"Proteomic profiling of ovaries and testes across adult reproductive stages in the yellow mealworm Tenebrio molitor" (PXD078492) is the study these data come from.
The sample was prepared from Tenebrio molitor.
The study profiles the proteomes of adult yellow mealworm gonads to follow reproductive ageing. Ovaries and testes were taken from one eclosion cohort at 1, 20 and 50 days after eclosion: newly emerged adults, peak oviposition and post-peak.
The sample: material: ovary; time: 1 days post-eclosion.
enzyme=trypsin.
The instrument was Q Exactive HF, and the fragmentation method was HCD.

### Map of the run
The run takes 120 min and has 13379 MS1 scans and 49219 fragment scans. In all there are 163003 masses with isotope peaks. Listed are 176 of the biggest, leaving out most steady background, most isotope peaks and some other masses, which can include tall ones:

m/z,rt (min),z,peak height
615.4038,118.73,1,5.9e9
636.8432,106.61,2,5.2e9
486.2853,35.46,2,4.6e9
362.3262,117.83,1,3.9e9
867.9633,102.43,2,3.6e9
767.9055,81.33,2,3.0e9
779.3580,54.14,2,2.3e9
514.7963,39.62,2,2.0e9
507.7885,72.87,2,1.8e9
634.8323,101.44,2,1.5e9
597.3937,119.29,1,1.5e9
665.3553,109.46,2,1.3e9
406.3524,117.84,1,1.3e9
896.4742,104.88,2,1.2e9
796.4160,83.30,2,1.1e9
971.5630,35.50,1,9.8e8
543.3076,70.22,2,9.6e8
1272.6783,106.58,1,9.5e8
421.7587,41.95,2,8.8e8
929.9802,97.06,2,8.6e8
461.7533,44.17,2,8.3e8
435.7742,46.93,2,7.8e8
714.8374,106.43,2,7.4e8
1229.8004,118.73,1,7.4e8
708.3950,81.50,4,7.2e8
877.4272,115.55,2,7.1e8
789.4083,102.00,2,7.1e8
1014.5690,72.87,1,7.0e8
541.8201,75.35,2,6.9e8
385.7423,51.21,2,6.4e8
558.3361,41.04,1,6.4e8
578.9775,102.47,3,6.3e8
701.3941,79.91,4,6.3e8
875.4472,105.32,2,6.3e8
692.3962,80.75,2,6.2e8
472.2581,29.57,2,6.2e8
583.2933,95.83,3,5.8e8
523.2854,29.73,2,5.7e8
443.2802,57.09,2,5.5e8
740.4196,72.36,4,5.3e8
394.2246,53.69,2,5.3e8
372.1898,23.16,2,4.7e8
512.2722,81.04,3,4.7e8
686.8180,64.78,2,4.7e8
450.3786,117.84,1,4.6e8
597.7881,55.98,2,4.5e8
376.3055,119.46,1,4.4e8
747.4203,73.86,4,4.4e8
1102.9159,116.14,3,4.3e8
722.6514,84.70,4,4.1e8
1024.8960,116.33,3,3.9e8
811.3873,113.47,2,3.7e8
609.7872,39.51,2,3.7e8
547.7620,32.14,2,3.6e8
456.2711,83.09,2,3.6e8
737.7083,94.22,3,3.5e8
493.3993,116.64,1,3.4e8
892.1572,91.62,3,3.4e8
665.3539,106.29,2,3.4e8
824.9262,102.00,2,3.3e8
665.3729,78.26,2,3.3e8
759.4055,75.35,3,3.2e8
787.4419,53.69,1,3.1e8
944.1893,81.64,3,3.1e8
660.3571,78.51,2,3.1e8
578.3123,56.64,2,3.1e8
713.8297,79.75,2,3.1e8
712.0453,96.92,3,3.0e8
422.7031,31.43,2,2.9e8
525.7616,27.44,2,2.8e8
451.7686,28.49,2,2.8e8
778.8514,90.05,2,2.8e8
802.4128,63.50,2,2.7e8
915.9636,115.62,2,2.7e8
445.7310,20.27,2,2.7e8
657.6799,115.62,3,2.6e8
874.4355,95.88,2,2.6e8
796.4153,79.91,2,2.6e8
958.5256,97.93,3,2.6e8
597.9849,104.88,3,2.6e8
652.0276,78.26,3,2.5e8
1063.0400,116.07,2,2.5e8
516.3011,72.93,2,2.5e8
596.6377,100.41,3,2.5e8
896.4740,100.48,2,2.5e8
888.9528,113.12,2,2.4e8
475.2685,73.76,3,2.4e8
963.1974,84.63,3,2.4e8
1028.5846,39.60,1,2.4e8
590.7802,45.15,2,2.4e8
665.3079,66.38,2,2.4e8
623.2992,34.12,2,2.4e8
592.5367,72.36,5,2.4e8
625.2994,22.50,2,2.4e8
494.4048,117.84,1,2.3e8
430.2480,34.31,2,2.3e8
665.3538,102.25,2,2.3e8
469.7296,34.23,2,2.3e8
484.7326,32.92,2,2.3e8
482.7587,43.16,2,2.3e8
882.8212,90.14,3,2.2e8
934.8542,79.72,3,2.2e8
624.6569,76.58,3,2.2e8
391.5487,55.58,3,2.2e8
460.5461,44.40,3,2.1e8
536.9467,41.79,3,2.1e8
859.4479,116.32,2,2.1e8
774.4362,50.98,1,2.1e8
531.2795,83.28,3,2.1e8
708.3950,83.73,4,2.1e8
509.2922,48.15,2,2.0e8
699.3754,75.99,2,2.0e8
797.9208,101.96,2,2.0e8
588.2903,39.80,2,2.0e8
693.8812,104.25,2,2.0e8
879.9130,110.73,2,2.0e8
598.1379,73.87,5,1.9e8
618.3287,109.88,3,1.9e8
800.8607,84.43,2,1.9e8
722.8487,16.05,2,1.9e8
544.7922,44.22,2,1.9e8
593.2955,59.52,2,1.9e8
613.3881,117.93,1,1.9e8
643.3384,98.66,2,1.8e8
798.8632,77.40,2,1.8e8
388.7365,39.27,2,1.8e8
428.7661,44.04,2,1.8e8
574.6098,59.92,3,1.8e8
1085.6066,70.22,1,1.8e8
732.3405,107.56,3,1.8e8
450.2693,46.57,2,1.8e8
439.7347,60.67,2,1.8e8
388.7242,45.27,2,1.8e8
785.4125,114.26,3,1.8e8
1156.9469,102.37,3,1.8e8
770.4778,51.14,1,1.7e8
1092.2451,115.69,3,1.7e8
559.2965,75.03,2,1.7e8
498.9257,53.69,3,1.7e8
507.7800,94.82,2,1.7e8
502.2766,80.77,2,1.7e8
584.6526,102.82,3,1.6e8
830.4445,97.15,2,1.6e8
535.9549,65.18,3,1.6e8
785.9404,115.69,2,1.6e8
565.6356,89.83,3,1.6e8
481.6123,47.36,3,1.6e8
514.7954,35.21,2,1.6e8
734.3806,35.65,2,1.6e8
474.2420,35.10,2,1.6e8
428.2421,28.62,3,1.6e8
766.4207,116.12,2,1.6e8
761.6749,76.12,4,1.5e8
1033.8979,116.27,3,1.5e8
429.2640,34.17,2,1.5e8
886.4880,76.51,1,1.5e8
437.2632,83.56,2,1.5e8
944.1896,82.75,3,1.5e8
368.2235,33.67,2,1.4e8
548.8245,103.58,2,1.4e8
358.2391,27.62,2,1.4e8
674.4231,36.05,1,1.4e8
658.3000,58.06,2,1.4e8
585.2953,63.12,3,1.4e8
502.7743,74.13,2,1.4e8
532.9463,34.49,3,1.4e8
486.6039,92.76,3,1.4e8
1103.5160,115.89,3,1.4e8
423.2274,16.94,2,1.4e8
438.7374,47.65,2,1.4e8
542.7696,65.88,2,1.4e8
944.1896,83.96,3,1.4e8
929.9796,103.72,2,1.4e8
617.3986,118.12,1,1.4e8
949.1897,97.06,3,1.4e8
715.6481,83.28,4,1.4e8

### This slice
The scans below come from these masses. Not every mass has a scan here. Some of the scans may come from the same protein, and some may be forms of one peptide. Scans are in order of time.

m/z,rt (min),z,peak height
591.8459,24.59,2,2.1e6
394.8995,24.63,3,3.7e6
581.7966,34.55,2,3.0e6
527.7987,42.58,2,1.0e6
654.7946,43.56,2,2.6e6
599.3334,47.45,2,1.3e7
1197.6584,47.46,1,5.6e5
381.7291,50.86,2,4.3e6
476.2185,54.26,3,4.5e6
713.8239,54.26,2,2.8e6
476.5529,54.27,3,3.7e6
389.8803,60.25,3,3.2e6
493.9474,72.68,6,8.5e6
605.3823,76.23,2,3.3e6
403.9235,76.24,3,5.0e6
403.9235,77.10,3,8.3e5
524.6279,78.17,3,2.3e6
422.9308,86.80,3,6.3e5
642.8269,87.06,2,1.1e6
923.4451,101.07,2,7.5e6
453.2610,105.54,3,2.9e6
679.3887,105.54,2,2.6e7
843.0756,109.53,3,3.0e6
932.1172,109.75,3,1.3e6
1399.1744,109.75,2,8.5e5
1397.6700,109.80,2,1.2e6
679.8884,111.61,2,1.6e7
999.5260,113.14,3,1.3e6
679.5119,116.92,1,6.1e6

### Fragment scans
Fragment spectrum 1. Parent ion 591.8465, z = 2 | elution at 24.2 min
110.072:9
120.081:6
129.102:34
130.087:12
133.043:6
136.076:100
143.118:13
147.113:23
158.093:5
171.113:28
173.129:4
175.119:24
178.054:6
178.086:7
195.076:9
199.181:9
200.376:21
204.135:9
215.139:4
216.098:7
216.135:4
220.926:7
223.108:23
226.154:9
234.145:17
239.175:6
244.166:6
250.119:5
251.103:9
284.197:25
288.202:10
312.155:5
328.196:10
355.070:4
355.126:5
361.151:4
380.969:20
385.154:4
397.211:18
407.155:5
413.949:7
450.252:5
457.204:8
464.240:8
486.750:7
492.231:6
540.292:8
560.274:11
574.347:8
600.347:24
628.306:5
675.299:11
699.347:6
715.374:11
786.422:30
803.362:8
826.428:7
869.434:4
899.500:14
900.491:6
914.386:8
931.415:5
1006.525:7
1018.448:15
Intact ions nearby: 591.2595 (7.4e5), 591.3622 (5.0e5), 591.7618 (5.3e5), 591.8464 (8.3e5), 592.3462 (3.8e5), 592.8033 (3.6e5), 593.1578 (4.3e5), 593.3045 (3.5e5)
Top candidate: VALIADGPNKGK - 0.99
Interpreted peaks:
129.102: y1-H2O
171.113: b2
284.197: b3
600.347: y6
147.113: y1
899.500: y9
143.118: a2
130.087: y1-NH3
715.374: y7
204.135: y2
450.252: y9++

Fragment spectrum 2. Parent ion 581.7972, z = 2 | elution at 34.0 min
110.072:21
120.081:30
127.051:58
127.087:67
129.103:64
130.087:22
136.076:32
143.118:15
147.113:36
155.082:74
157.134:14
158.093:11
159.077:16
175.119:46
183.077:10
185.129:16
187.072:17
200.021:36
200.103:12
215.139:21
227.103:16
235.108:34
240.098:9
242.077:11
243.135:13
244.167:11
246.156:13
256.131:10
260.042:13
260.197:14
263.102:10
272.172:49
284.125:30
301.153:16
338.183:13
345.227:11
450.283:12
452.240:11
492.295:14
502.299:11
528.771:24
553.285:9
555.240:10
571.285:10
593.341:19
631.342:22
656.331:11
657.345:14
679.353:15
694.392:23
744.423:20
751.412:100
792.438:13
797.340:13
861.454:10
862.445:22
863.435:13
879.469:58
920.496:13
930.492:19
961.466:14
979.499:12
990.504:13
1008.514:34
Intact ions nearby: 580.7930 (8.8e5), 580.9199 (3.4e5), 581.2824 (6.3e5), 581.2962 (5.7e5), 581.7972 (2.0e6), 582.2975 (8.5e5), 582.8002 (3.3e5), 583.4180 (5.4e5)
Top candidate: GPEQGTTFVAR - 0.99
Interpreted peaks:
751.412: y7
155.082: b2
127.087: a2
879.469: y8
175.119: y1
1008.514: y9
284.125: b3
120.081: Imm-F
694.392: y6
862.445: y8-NH3
593.341: y5
227.103: internal PE
159.077: internal GT
492.295: y4
246.156: y2
990.504: y9-H2O
345.227: y3
158.093: y1-NH3
256.131: a3
861.454: y8-H2O
553.285: y10++

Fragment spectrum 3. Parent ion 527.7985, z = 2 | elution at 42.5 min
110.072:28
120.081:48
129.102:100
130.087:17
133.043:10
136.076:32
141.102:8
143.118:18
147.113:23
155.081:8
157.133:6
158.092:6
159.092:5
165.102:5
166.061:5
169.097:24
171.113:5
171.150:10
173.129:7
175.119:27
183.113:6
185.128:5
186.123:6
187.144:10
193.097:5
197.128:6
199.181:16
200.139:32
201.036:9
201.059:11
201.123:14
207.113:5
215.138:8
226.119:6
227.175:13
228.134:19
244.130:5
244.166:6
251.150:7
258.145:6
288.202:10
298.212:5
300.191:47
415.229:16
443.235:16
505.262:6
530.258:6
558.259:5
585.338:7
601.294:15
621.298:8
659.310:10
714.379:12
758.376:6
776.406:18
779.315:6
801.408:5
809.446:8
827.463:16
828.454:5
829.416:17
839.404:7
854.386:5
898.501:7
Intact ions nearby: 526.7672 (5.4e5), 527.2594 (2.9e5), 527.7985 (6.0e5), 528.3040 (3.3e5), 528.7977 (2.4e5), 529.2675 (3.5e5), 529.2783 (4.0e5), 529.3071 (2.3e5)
Top candidate: (cam)-VALIADGPNK - 0.85
Interpreted peaks:
129.102: a1
200.139: a2
147.113: y1
228.134: b2
130.087: y1-NH3
415.229: y4
827.463: y8
601.294: y6
714.379: y7
809.446: y8-H2O
898.501: y9
530.258: y5
298.212: internal ALI
244.130: y2-NH3

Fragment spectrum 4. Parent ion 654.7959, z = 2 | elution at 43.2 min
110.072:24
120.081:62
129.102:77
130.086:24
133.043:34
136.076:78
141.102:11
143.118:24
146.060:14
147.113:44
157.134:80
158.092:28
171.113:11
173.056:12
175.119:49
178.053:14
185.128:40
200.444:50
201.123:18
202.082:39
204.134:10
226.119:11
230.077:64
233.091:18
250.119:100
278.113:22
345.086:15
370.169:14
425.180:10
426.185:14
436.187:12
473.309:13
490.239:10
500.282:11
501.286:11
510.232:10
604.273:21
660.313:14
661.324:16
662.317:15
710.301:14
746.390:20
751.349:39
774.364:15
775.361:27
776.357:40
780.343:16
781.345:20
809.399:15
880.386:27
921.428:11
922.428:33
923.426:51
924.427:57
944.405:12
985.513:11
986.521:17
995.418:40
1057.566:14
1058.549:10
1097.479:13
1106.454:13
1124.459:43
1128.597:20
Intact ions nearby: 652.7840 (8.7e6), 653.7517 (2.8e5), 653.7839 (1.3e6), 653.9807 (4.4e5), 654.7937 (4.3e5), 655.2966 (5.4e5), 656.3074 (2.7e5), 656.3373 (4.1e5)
Top candidate: ALEDEFNNSNR - 0.99
Interpreted peaks:
157.134: a2
120.081: Imm-F
175.119: y1
1124.459: y9
995.418: y8
185.128: b2
751.349: y6
158.092: y1-NH3
880.386: y7
604.273: y5
1106.454: y9-H2O
490.239: y4

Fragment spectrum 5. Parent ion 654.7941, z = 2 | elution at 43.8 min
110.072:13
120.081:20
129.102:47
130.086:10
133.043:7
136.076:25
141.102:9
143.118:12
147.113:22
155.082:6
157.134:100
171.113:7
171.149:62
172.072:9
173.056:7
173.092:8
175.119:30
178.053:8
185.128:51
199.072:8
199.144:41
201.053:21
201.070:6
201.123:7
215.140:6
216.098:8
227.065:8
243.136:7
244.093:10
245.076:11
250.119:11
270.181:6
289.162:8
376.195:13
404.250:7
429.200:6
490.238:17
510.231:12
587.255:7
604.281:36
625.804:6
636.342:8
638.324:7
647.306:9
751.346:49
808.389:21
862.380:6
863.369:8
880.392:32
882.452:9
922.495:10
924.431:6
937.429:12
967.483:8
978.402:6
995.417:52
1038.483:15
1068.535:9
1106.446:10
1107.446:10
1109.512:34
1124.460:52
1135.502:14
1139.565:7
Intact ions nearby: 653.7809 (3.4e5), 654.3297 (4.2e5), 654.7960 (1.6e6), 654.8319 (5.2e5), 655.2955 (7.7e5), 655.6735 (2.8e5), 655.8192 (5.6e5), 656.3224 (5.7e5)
The same precursor as scan 4. Shared peaks include scan 4's b2, y1, y4, y5, y6, y7, y8 and y9.
Top candidate: ALEDEFNNSNR - 0.99
Interpreted peaks:
157.134: a2
1124.460: y9
995.417: y8
185.128: b2
751.346: y6
604.281: y5
880.392: y7
175.119: y1
120.081: Imm-F
490.238: y4
376.195: y3
245.076: internal ED
1107.446: y9-H2O isotope
1106.446: y9-H2O
227.065: internal ED-H2O
289.162: y2
863.369: y7-NH3
243.136: internal LE
587.255: y5-NH3
862.380: y7-H2O
215.140: internal LE-CO
429.200: b4

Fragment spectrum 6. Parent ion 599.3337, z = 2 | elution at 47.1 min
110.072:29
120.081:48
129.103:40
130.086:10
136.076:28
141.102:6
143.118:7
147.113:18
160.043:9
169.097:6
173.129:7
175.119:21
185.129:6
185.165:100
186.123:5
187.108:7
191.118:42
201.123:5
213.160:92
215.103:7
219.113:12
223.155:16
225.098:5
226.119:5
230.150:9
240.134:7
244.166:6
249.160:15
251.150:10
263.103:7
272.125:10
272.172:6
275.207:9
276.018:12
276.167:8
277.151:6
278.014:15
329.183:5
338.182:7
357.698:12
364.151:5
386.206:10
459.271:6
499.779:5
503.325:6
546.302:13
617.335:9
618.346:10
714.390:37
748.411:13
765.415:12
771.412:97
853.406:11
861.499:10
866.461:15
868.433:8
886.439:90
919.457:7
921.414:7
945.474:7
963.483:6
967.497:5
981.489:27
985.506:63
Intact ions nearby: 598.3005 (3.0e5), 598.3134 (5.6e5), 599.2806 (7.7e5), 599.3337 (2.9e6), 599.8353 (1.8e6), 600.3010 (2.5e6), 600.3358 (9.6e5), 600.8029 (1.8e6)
Top candidate: VLVDGPASNVAR - 0.99
Interpreted peaks:
185.165: a2
771.412: y8
213.160: b2
886.439: y9
985.506: y10
714.390: y7
175.119: y1
546.302: y5
357.698: y7++
386.206: y8++
272.125: internal VDG
617.335: y6
868.433: y9-H2O
215.103: internal VD
187.108: internal VD-CO
459.271: y4
169.097: internal PA
141.102: internal PA-CO
967.497: y10-H2O
226.119: internal GPA
Apparently also in the isolation window: AFDTFDVEKK [z=2] - y1 147.113, b2 219.113, y2 275.207, y5 618.346, y6 765.415, y7 866.461, y8 981.489

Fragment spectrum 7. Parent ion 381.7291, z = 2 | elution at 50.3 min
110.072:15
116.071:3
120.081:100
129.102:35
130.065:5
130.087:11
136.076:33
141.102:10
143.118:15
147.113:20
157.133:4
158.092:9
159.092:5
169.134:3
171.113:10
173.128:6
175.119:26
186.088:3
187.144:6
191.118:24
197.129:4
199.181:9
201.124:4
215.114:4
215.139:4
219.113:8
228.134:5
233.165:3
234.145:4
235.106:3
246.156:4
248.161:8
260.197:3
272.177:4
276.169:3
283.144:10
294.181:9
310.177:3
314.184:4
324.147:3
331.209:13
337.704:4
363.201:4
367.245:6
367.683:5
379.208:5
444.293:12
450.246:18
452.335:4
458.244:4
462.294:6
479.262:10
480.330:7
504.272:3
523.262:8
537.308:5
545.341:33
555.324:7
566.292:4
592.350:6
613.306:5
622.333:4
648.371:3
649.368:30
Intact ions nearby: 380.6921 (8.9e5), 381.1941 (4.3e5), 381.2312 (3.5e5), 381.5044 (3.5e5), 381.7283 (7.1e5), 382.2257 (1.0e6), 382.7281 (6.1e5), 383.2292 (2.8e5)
Top candidate: IGLGQFK - 0.80
Interpreted peaks:
120.081: Imm-F
129.102: y1-H2O
649.368: y6
147.113: y1
143.118: a2
130.087: y1-NH3
171.113: b2
479.262: y4
294.181: y2
592.350: y5
228.134: internal GLG
276.169: y2-H2O

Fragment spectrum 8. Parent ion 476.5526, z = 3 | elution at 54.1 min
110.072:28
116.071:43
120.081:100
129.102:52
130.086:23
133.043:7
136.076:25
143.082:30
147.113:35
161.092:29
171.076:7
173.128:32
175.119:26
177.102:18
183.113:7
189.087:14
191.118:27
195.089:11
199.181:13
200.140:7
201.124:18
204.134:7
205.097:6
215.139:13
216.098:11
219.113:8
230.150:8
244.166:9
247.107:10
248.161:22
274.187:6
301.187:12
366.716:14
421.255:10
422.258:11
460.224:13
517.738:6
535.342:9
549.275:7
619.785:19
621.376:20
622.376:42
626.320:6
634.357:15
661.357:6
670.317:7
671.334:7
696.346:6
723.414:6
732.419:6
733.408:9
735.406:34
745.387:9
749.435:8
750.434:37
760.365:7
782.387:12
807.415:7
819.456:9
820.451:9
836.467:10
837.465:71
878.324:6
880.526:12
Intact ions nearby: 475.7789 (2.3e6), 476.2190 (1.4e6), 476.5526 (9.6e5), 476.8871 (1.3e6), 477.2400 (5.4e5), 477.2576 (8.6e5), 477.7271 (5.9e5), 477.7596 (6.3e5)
Top candidate: STGFDHNFC(cam)ITK isolated at M+1 - 0.99
Interpreted peaks:
120.081: Imm-F
129.102: y1-H2O
116.071: y2-NH3++
147.113: y1
161.092: a2
110.072: Imm-H
130.086: y1-NH3
248.161: y2
619.785: y10++
189.087: b2
460.224: y7++
782.387: y6
230.150: y2-H2O
171.076: b2-H2O
133.043: Imm-C(cam)
517.738: y8++

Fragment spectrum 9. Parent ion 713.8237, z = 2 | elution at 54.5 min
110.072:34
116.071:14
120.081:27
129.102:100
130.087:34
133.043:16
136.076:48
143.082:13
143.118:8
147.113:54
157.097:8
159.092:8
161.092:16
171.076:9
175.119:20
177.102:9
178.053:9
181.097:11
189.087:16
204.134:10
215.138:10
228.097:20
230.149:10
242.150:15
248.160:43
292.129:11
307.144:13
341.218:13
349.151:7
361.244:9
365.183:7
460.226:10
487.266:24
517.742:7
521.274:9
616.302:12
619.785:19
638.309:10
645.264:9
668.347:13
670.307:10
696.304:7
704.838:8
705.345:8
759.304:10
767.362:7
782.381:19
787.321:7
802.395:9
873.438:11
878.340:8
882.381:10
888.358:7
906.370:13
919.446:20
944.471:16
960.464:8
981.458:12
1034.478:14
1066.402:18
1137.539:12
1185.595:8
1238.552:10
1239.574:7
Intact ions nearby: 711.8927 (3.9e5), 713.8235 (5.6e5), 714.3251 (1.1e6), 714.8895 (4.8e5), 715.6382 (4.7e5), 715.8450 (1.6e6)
Top candidate: STGFDHNFC(cam)ITK - 0.99
Interpreted peaks:
129.102: y1-H2O
147.113: y1
248.160: y2
130.087: y1-NH3
110.072: Imm-H
120.081: Imm-F
919.446: y7
228.097: b3-H2O
619.785: y10++
782.381: y6
1066.402: b9
189.087: b2
133.043: Imm-C(cam)
161.092: a2
1034.478: y8
668.347: y5
906.370: b8
759.304: b7
230.149: y2-H2O
670.307: y11++
1238.552: y10
215.138: internal IT
460.226: y7++
361.244: y3
521.274: y4
645.264: b6
171.076: b2-H2O
517.742: y8++
888.358: b8-H2O

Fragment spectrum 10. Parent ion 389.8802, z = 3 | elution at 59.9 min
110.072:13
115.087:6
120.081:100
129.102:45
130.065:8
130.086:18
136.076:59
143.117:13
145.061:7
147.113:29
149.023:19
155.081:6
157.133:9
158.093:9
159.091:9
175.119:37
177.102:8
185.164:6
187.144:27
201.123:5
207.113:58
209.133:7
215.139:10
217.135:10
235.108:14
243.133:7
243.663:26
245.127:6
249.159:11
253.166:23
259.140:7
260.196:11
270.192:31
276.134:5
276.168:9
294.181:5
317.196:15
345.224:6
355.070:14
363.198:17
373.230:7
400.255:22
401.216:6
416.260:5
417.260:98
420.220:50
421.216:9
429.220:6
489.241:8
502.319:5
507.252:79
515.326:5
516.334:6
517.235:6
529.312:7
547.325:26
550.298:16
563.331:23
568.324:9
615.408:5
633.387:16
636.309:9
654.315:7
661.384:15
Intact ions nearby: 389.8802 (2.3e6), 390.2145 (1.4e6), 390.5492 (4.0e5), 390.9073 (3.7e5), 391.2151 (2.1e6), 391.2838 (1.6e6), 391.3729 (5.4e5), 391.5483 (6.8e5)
Top candidate: LRFPFSGSTR - 0.99
Interpreted peaks:
120.081: Imm-F
417.260: b3
507.252: y5
207.113: internal FS-CO
420.220: y4
175.119: y1
270.192: b2
253.166: b2-NH3
363.198: y3
633.387: a5
661.384: b5
235.108: internal FS
276.168: y2
158.093: y1-NH3
636.309: y6-H2O
489.241: y5-H2O
259.140: y2-NH3
145.061: internal SG
209.133: b3++
654.315: y6
245.127: y5-H2O++

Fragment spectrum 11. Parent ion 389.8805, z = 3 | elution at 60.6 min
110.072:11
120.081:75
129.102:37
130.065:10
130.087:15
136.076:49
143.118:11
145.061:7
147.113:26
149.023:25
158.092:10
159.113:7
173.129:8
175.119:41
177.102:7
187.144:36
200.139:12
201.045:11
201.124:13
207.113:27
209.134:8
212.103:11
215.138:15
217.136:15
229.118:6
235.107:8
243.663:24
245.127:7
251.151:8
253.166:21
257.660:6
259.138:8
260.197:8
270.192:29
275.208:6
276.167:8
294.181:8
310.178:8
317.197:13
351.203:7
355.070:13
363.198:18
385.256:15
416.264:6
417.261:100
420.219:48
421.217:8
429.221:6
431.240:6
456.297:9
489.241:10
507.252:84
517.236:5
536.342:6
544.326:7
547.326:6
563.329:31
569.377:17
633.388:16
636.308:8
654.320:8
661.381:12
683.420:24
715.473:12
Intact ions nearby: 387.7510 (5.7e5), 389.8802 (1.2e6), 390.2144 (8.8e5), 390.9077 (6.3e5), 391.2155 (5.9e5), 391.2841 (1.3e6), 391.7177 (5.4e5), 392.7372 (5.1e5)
The same precursor as scan 10. The peaks in common include that scan's b3++, b5, y1, y2, y3, y4, y5 and y6.
Top candidate: LRFPFSGSTR - 0.99
Interpreted peaks:
417.261: b3
507.252: y5
120.081: Imm-F
420.219: y4
175.119: y1
270.192: b2
207.113: internal FS-CO
253.166: b2-NH3
363.198: y3
633.388: a5
661.381: b5
158.092: y1-NH3
489.241: y5-H2O
235.107: internal FS
209.134: b3++
654.320: y6
636.308: y6-H2O
276.167: y2
259.138: y2-NH3
245.127: y5-H2O++
145.061: internal SG
257.660: b4++

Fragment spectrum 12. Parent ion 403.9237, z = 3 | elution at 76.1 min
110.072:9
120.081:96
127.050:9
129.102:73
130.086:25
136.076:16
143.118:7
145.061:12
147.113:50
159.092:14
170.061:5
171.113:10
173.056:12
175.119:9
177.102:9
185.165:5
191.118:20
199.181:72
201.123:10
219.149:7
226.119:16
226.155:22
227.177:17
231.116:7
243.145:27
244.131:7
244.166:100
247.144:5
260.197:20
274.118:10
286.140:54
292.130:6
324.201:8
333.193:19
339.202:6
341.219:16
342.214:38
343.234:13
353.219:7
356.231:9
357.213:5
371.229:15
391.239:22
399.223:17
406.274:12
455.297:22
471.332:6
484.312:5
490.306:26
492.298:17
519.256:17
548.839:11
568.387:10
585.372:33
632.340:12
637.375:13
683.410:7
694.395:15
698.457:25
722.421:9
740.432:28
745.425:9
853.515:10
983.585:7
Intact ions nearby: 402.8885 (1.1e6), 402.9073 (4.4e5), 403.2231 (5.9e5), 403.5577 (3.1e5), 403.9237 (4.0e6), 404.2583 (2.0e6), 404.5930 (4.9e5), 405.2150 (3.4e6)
Top candidate: ILGDLINKVPK - 0.99
Interpreted peaks:
244.166: y2
129.102: y1-H2O
199.181: a2
286.140: internal LGD
147.113: y1
342.214: internal NKV
585.372: y5
698.457: y6
130.086: y1-NH3
455.297: internal INKV
226.155: y2-H2O
227.177: b2
492.298: y9++
399.223: b4
341.219: y6-NH3++
371.229: a4
343.234: y3
406.274: y7++
548.839: y10++
356.231: internal INK
983.585: y9
471.332: y4

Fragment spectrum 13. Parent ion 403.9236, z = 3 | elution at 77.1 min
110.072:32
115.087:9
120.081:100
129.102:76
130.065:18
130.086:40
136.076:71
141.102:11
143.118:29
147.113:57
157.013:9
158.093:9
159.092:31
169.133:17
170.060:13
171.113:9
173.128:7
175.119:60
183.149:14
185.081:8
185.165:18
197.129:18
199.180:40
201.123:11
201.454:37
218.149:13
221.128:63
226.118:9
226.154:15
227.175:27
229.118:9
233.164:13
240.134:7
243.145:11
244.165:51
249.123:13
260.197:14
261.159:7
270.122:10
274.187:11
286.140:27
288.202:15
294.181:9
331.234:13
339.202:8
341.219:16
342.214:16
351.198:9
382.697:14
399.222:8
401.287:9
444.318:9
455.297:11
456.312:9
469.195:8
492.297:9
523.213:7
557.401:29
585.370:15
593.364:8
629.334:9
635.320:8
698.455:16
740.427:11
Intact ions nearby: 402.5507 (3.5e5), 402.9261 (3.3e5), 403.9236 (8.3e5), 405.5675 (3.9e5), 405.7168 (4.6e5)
Same precursor as scan 12. Recurring here: scan 12's b2, b4, y1, y2, y5, y6 and y9++.
Top candidate: ILGDLINKVPK - 0.99
Interpreted peaks:
129.102: y1-H2O
147.113: y1
244.165: y2
130.086: y1-NH3
199.180: a2
286.140: internal LGD
227.175: b2
341.219: y6-NH3++
342.214: internal NKV
698.455: y6
226.154: y2-H2O
585.370: y5
455.297: internal INKV
492.297: y9++
399.222: b4

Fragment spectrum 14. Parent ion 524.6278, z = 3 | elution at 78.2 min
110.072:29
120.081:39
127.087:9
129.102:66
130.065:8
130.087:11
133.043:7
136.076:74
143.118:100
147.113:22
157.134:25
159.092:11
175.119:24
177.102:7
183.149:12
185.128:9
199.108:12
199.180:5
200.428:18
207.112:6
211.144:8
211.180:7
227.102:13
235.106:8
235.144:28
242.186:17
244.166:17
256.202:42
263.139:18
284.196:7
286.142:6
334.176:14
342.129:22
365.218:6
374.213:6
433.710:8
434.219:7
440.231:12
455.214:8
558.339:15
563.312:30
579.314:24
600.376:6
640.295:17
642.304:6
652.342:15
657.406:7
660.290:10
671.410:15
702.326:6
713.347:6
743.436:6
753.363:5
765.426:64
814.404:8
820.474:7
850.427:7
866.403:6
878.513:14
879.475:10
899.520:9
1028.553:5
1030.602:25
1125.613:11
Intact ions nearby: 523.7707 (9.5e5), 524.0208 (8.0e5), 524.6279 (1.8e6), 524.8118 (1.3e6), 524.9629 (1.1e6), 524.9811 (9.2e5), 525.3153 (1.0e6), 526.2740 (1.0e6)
Top candidate: VYALPEDIAEVKPK - 0.99
Interpreted peaks:
136.076: Imm-Y
129.102: y1-H2O
563.312: y10++
235.144: a2
147.113: y1
342.129: internal PED
263.139: b2
244.166: y2
671.410: y6
334.176: b3
130.087: y1-NH3
1125.613: y10
899.520: y8
455.214: internal LPED
600.376: y5

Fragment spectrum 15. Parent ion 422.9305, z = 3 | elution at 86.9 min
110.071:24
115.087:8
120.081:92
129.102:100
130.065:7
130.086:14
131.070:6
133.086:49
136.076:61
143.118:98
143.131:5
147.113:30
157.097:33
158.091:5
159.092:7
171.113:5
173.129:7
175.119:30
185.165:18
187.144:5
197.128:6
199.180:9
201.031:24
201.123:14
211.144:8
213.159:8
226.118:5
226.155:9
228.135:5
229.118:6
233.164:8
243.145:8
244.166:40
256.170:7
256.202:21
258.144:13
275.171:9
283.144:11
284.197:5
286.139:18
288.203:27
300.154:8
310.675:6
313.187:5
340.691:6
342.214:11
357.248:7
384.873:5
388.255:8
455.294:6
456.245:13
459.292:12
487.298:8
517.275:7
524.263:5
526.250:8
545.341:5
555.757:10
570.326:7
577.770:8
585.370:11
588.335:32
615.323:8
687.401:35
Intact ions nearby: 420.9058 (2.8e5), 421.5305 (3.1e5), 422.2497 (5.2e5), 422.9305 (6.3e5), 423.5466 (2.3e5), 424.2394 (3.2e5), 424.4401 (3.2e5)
Against scan 12, this peptide measures about 57.02 Da heavier. Shared peaks include scan 12's y1, y2 and y5. Moved by the same mass: scan 12's b2 to 284.197, b4 to 456.245.
Top candidate: (cam)-ILGDLINKVPK - 0.70
Interpreted peaks:
129.102: y1-H2O
143.118: a1
244.166: y2
147.113: y1
256.202: a2
286.139: internal LGD
130.086: y1-NH3
456.245: b4
342.214: internal NKV
585.370: y5
226.155: y2-H2O
455.294: internal INKV
284.197: b2
171.113: b1

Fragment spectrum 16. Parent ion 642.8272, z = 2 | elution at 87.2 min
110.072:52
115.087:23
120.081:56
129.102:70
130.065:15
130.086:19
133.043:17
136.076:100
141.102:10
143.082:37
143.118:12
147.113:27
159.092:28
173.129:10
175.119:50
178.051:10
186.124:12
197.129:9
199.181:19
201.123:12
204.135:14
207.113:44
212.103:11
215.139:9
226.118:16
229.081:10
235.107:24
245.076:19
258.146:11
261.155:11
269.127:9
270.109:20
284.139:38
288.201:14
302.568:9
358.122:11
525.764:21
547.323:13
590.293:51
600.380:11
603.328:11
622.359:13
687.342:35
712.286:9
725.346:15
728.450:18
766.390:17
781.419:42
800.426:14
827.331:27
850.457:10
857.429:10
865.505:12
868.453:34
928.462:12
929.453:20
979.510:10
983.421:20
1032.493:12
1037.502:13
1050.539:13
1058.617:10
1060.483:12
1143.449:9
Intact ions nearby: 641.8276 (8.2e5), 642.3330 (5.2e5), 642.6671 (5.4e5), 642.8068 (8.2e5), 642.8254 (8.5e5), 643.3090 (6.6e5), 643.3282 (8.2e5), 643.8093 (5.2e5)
Top candidate: AYAEDIGFTLGK - 0.99
Interpreted peaks:
136.076: Imm-Y
129.102: y1-H2O
120.081: Imm-F
207.113: a2
147.113: y1
235.107: b2
130.086: y1-NH3
204.135: y2
547.323: y5-H2O
622.359: y6
1050.539: y10
186.124: y2-H2O
850.457: y8
979.510: y9

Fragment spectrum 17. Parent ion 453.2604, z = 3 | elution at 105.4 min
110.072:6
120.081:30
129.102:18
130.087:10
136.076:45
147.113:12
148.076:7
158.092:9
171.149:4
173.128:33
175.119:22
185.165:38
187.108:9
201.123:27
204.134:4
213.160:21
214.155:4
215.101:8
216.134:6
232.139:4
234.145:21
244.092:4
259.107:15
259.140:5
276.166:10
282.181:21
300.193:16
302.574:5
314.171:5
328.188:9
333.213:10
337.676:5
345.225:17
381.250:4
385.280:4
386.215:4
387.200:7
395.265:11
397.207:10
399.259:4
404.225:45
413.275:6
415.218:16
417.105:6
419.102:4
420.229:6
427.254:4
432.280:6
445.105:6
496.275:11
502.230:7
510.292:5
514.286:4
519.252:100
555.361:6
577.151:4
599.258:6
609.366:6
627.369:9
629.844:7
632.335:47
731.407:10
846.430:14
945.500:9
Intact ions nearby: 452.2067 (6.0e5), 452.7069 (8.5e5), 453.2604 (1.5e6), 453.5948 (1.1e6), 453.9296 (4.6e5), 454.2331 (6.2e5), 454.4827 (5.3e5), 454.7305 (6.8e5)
Top candidate: LVSIVDVIDQTR - 0.99
Interpreted peaks:
519.252: y4
632.335: y5
404.225: y3
185.165: a2
173.128: internal SI-CO
201.123: internal SI
175.119: y1
213.160: b2
282.181: b3-H2O
300.193: b3
415.218: internal SIVD
846.430: y7
395.265: b4-H2O
731.407: y6
276.166: y2
627.369: b6
328.188: internal IVD
187.108: internal VS
158.092: y1-NH3
945.500: y8
215.101: internal VD
502.230: y4-NH3
387.200: y3-NH3
609.366: b6-H2O
413.275: b4
259.140: y2-NH3
314.171: internal VDV
385.280: a4
386.215: y3-H2O
399.259: internal VSIV
427.254: internal IVDV
244.092: internal DQ

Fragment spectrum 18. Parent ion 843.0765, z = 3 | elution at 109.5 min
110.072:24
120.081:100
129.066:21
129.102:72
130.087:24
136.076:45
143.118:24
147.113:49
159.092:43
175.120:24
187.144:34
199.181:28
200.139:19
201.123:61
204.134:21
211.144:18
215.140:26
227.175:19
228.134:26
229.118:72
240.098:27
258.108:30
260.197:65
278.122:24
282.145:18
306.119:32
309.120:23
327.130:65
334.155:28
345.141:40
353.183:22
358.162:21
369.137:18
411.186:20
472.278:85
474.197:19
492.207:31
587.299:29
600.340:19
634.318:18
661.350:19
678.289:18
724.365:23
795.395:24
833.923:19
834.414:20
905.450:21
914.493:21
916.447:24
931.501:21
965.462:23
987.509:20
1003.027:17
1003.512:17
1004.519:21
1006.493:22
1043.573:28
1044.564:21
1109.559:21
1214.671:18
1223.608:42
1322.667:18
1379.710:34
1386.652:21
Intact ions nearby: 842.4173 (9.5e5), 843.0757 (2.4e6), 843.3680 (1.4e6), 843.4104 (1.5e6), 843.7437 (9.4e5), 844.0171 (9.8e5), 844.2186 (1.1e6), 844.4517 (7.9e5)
Top candidate: VEEQLAFSDWVNSNLAHDPDLK - 0.99
Interpreted peaks:
120.081: Imm-F
472.278: y4
229.118: b2
129.102: y1-H2O
260.197: y2
201.123: a2
147.113: y1
159.092: Imm-W
1223.608: y11
587.299: y5
130.087: y1-NH3
110.072: Imm-H
795.395: y7
724.365: y6
358.162: b3
1004.519: y9-H2O
1109.559: y10
1322.667: y12

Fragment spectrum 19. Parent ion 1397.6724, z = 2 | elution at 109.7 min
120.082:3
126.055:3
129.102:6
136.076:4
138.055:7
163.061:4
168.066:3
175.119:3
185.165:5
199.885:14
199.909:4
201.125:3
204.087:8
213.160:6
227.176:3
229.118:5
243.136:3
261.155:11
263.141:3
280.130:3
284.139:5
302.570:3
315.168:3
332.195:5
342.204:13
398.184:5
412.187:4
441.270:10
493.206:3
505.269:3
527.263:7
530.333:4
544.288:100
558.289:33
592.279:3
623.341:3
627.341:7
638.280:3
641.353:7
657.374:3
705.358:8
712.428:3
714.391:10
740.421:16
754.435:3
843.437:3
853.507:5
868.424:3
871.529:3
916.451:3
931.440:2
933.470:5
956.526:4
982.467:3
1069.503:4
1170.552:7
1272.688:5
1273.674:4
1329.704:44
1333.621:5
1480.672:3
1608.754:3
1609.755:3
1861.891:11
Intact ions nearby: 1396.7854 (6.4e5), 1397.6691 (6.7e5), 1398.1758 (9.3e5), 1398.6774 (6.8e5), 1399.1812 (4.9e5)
Top candidate: VLEVYSNQPGVQFYTSNYFPENAK - 0.99
Interpreted peaks:
558.289: y5
342.204: b3
1861.891: y16
441.270: b4
705.358: y6
1170.552: y10
213.160: b2
129.102: y1-H2O
933.470: b8
185.165: a2
332.195: y3
1333.621: y11
136.076: Imm-Y
412.187: internal FYT
1069.503: y9
1609.755: y13 isotope
982.467: y8
120.082: Imm-F
505.269: internal LEVY
1480.672: y12
1608.754: y13
916.451: b8-NH3
493.206: internal YSNQ
868.424: y7
315.168: y3-NH3
201.125: y2-NH3
931.440: y16++

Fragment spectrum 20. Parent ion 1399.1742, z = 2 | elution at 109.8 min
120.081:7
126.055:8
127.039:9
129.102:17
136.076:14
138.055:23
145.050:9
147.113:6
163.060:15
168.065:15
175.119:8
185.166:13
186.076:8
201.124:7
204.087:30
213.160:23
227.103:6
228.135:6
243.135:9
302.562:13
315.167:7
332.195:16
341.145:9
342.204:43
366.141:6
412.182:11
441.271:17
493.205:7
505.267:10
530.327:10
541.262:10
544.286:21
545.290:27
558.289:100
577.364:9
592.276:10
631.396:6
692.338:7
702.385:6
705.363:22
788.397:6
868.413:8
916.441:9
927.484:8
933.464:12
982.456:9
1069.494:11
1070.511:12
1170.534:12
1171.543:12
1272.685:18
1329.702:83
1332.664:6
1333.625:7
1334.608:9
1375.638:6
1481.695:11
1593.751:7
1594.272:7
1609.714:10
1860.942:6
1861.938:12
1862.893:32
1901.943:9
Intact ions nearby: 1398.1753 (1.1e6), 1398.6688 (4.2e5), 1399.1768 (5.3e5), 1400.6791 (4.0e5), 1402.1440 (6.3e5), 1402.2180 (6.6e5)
Top candidate: VLEVYSNQPGVQFYTSNYFPENAK isolated at M+3 - 0.80; VLEVYSNQPGVQ(deam)FYTSNYFPENAK isolated at M+2 - 0.20
Deamidation and a 13C precursor both add about 1 Da.
Interpreted peaks (best match):
558.289: y5
342.204: b3
213.160: b2
705.363: y6
441.271: b4
129.102: y1-H2O
332.195: y3
136.076: Imm-Y
185.166: a2
1171.543: y10 isotope
1170.534: y10
1070.511: b10-NH3
933.464: b8
412.182: internal PENA
1069.494: y9
505.267: internal LEVY
541.262: y5-NH3
341.145: internal PEN
916.441: b8-NH3
982.456: y8
243.135: internal LE
868.413: y7
493.205: internal YSNQ
315.167: y3-NH3
201.124: y2-NH3
1333.625: y11
692.338: internal PGVQFY
120.081: Imm-F
228.135: internal VQ
147.113: y1
227.103: internal PE
788.397: b7-NH3

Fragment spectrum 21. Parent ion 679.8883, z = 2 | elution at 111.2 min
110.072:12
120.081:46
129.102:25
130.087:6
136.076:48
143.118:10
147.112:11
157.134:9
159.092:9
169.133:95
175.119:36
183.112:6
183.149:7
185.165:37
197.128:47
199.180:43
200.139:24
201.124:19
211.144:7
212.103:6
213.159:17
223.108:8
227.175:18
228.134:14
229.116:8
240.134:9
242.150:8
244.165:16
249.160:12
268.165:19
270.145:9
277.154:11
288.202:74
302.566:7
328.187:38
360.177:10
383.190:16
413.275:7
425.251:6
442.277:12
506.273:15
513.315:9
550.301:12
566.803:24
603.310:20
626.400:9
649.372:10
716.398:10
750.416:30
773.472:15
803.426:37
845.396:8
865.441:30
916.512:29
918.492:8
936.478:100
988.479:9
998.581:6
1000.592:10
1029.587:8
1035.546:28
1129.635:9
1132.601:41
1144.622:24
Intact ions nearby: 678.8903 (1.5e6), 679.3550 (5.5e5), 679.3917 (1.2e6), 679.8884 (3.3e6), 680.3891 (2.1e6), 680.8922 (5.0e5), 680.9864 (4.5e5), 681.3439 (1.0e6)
Top candidate: LLPVADTVFDLR - 0.99
Interpreted peaks:
936.478: y8
288.202: y2
120.081: Imm-F
199.180: a2
1132.601: y10
175.119: y1
865.441: y7
750.416: y6
1035.546: y9
566.803: y10++
268.165: internal PVA
227.175: b2
383.190: internal PVAD
550.301: y4
649.372: y5

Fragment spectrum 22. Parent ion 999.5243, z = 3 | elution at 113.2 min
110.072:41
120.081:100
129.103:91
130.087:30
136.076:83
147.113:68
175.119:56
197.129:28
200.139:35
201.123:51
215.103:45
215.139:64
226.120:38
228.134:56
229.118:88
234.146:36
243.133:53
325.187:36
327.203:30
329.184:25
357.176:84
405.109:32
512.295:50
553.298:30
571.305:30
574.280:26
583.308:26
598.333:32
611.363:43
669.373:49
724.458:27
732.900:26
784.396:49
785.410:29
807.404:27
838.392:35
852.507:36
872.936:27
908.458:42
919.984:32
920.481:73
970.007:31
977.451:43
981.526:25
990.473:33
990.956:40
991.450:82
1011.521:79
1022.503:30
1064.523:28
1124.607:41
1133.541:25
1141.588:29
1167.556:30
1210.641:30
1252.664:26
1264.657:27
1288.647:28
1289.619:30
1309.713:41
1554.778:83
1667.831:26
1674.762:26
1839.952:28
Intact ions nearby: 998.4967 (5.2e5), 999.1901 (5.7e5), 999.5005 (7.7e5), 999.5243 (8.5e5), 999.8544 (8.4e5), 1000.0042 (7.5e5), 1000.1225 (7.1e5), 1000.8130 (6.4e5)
Top candidate: LENLTLALSSSQAIGC(cam)NVINIDAHNLSK isolated at M+1 - 0.90
Interpreted peaks:
129.103: y1-H2O
357.176: b3
1554.778: y14
1011.521: y9
147.113: y1
215.139: a2
243.133: b2
784.396: y7
669.373: y6
1124.607: y10
110.072: Imm-H
234.146: y2
598.333: y5
327.203: internal NVI
130.087: y1-NH3
571.305: b5
553.298: b5-H2O
1064.523: y20++
1667.831: y15
329.184: a3

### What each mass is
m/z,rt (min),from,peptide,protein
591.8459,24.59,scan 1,VALIADGPNKGK,Large ribosomal subunit protein eL14 (A0A8J6H6I3)
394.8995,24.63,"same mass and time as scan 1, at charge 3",VALIADGPNKGK,Large ribosomal subunit protein eL14 (A0A8J6H6I3)
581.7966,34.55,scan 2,GPEQGTTFVAR,Galactose mutarotase (A0A8J6LPR6)
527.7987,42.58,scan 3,(cam)-VALIADGPNK,Large ribosomal subunit protein eL14 (A0A8J6H6I3)
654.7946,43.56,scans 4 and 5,ALEDEFNNSNR,Galactose mutarotase (A0A8J6LPR6)
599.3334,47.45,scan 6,VLVDGPASNVAR,Large ribosomal subunit protein eL14 (A0A8J6H6I3)
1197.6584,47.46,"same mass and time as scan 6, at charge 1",VLVDGPASNVAR,Large ribosomal subunit protein eL14 (A0A8J6H6I3)
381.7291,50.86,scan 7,IGLGQFK (uncertain),"Galactose mutarotase (A0A8J6LPR6), if the peptide is right"
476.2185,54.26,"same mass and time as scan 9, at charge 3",STGFDHNFC(cam)ITK,Galactose mutarotase (A0A8J6LPR6)
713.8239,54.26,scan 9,STGFDHNFC(cam)ITK,Galactose mutarotase (A0A8J6LPR6)
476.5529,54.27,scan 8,STGFDHNFC(cam)ITK isolated at M+1,Galactose mutarotase (A0A8J6LPR6)
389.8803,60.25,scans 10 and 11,LRFPFSGSTR,Large ribosomal subunit protein eL14 (A0A8J6H6I3)
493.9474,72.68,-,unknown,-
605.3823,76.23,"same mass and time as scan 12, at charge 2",ILGDLINKVPK,Galactose mutarotase (A0A8J6LPR6)
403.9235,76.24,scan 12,ILGDLINKVPK,Galactose mutarotase (A0A8J6LPR6)
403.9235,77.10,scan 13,ILGDLINKVPK,Galactose mutarotase (A0A8J6LPR6)
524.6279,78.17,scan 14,VYALPEDIAEVKPK,Galactose mutarotase (A0A8J6LPR6)
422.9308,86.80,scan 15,(cam)-ILGDLINKVPK (uncertain),"Galactose mutarotase (A0A8J6LPR6), if the peptide is right"
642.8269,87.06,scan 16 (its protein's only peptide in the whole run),AYAEDIGFTLGK,Carbohydrate kinase FGGY C-terminal domain-containing protein (A0A8J6HAT0) (rests on one peptide)
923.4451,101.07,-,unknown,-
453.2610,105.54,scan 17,LVSIVDVIDQTR,Large ribosomal subunit protein eL14 (A0A8J6H6I3)
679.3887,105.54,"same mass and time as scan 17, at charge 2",LVSIVDVIDQTR,Large ribosomal subunit protein eL14 (A0A8J6H6I3)
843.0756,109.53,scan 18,VEEQLAFSDWVNSNLAHDPDLK,Galactose mutarotase (A0A8J6LPR6)
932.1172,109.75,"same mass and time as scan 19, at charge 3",VLEVYSNQPGVQFYTSNYFPENAK,Galactose mutarotase (A0A8J6LPR6)
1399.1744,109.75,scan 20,VLEVYSNQPGVQFYTSNYFPENAK isolated at M+3 (uncertain),Galactose mutarotase (A0A8J6LPR6)
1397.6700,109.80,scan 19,VLEVYSNQPGVQFYTSNYFPENAK,Galactose mutarotase (A0A8J6LPR6)
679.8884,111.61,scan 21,LLPVADTVFDLR,Galactose mutarotase (A0A8J6LPR6)
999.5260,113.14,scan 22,LENLTLALSSSQAIGC(cam)NVINIDAHNLSK isolated at M+1,Galactose mutarotase (A0A8J6LPR6)
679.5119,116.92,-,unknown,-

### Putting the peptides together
- Scans 1, 3, 6, 10, 11 and 17: 5 peptides of Large ribosomal subunit protein eL14 (GEV33_013619, A0A8J6H6I3). These scans cover residues 12-47 and 62-71 of its 899 residues.
- Scans 2, 4, 5, 8, 9, 12, 13, 14, 18, 19, 20, 21 and 22: 9 peptides of Galactose mutarotase (GEV33_001956, A0A8J6LPR6). These scans cover residues 137-148, 152-185, 194-217, 305-315, 373-394, 444-471 and 843-856 of its 879 residues. Scans 7 and 15 may belong here too.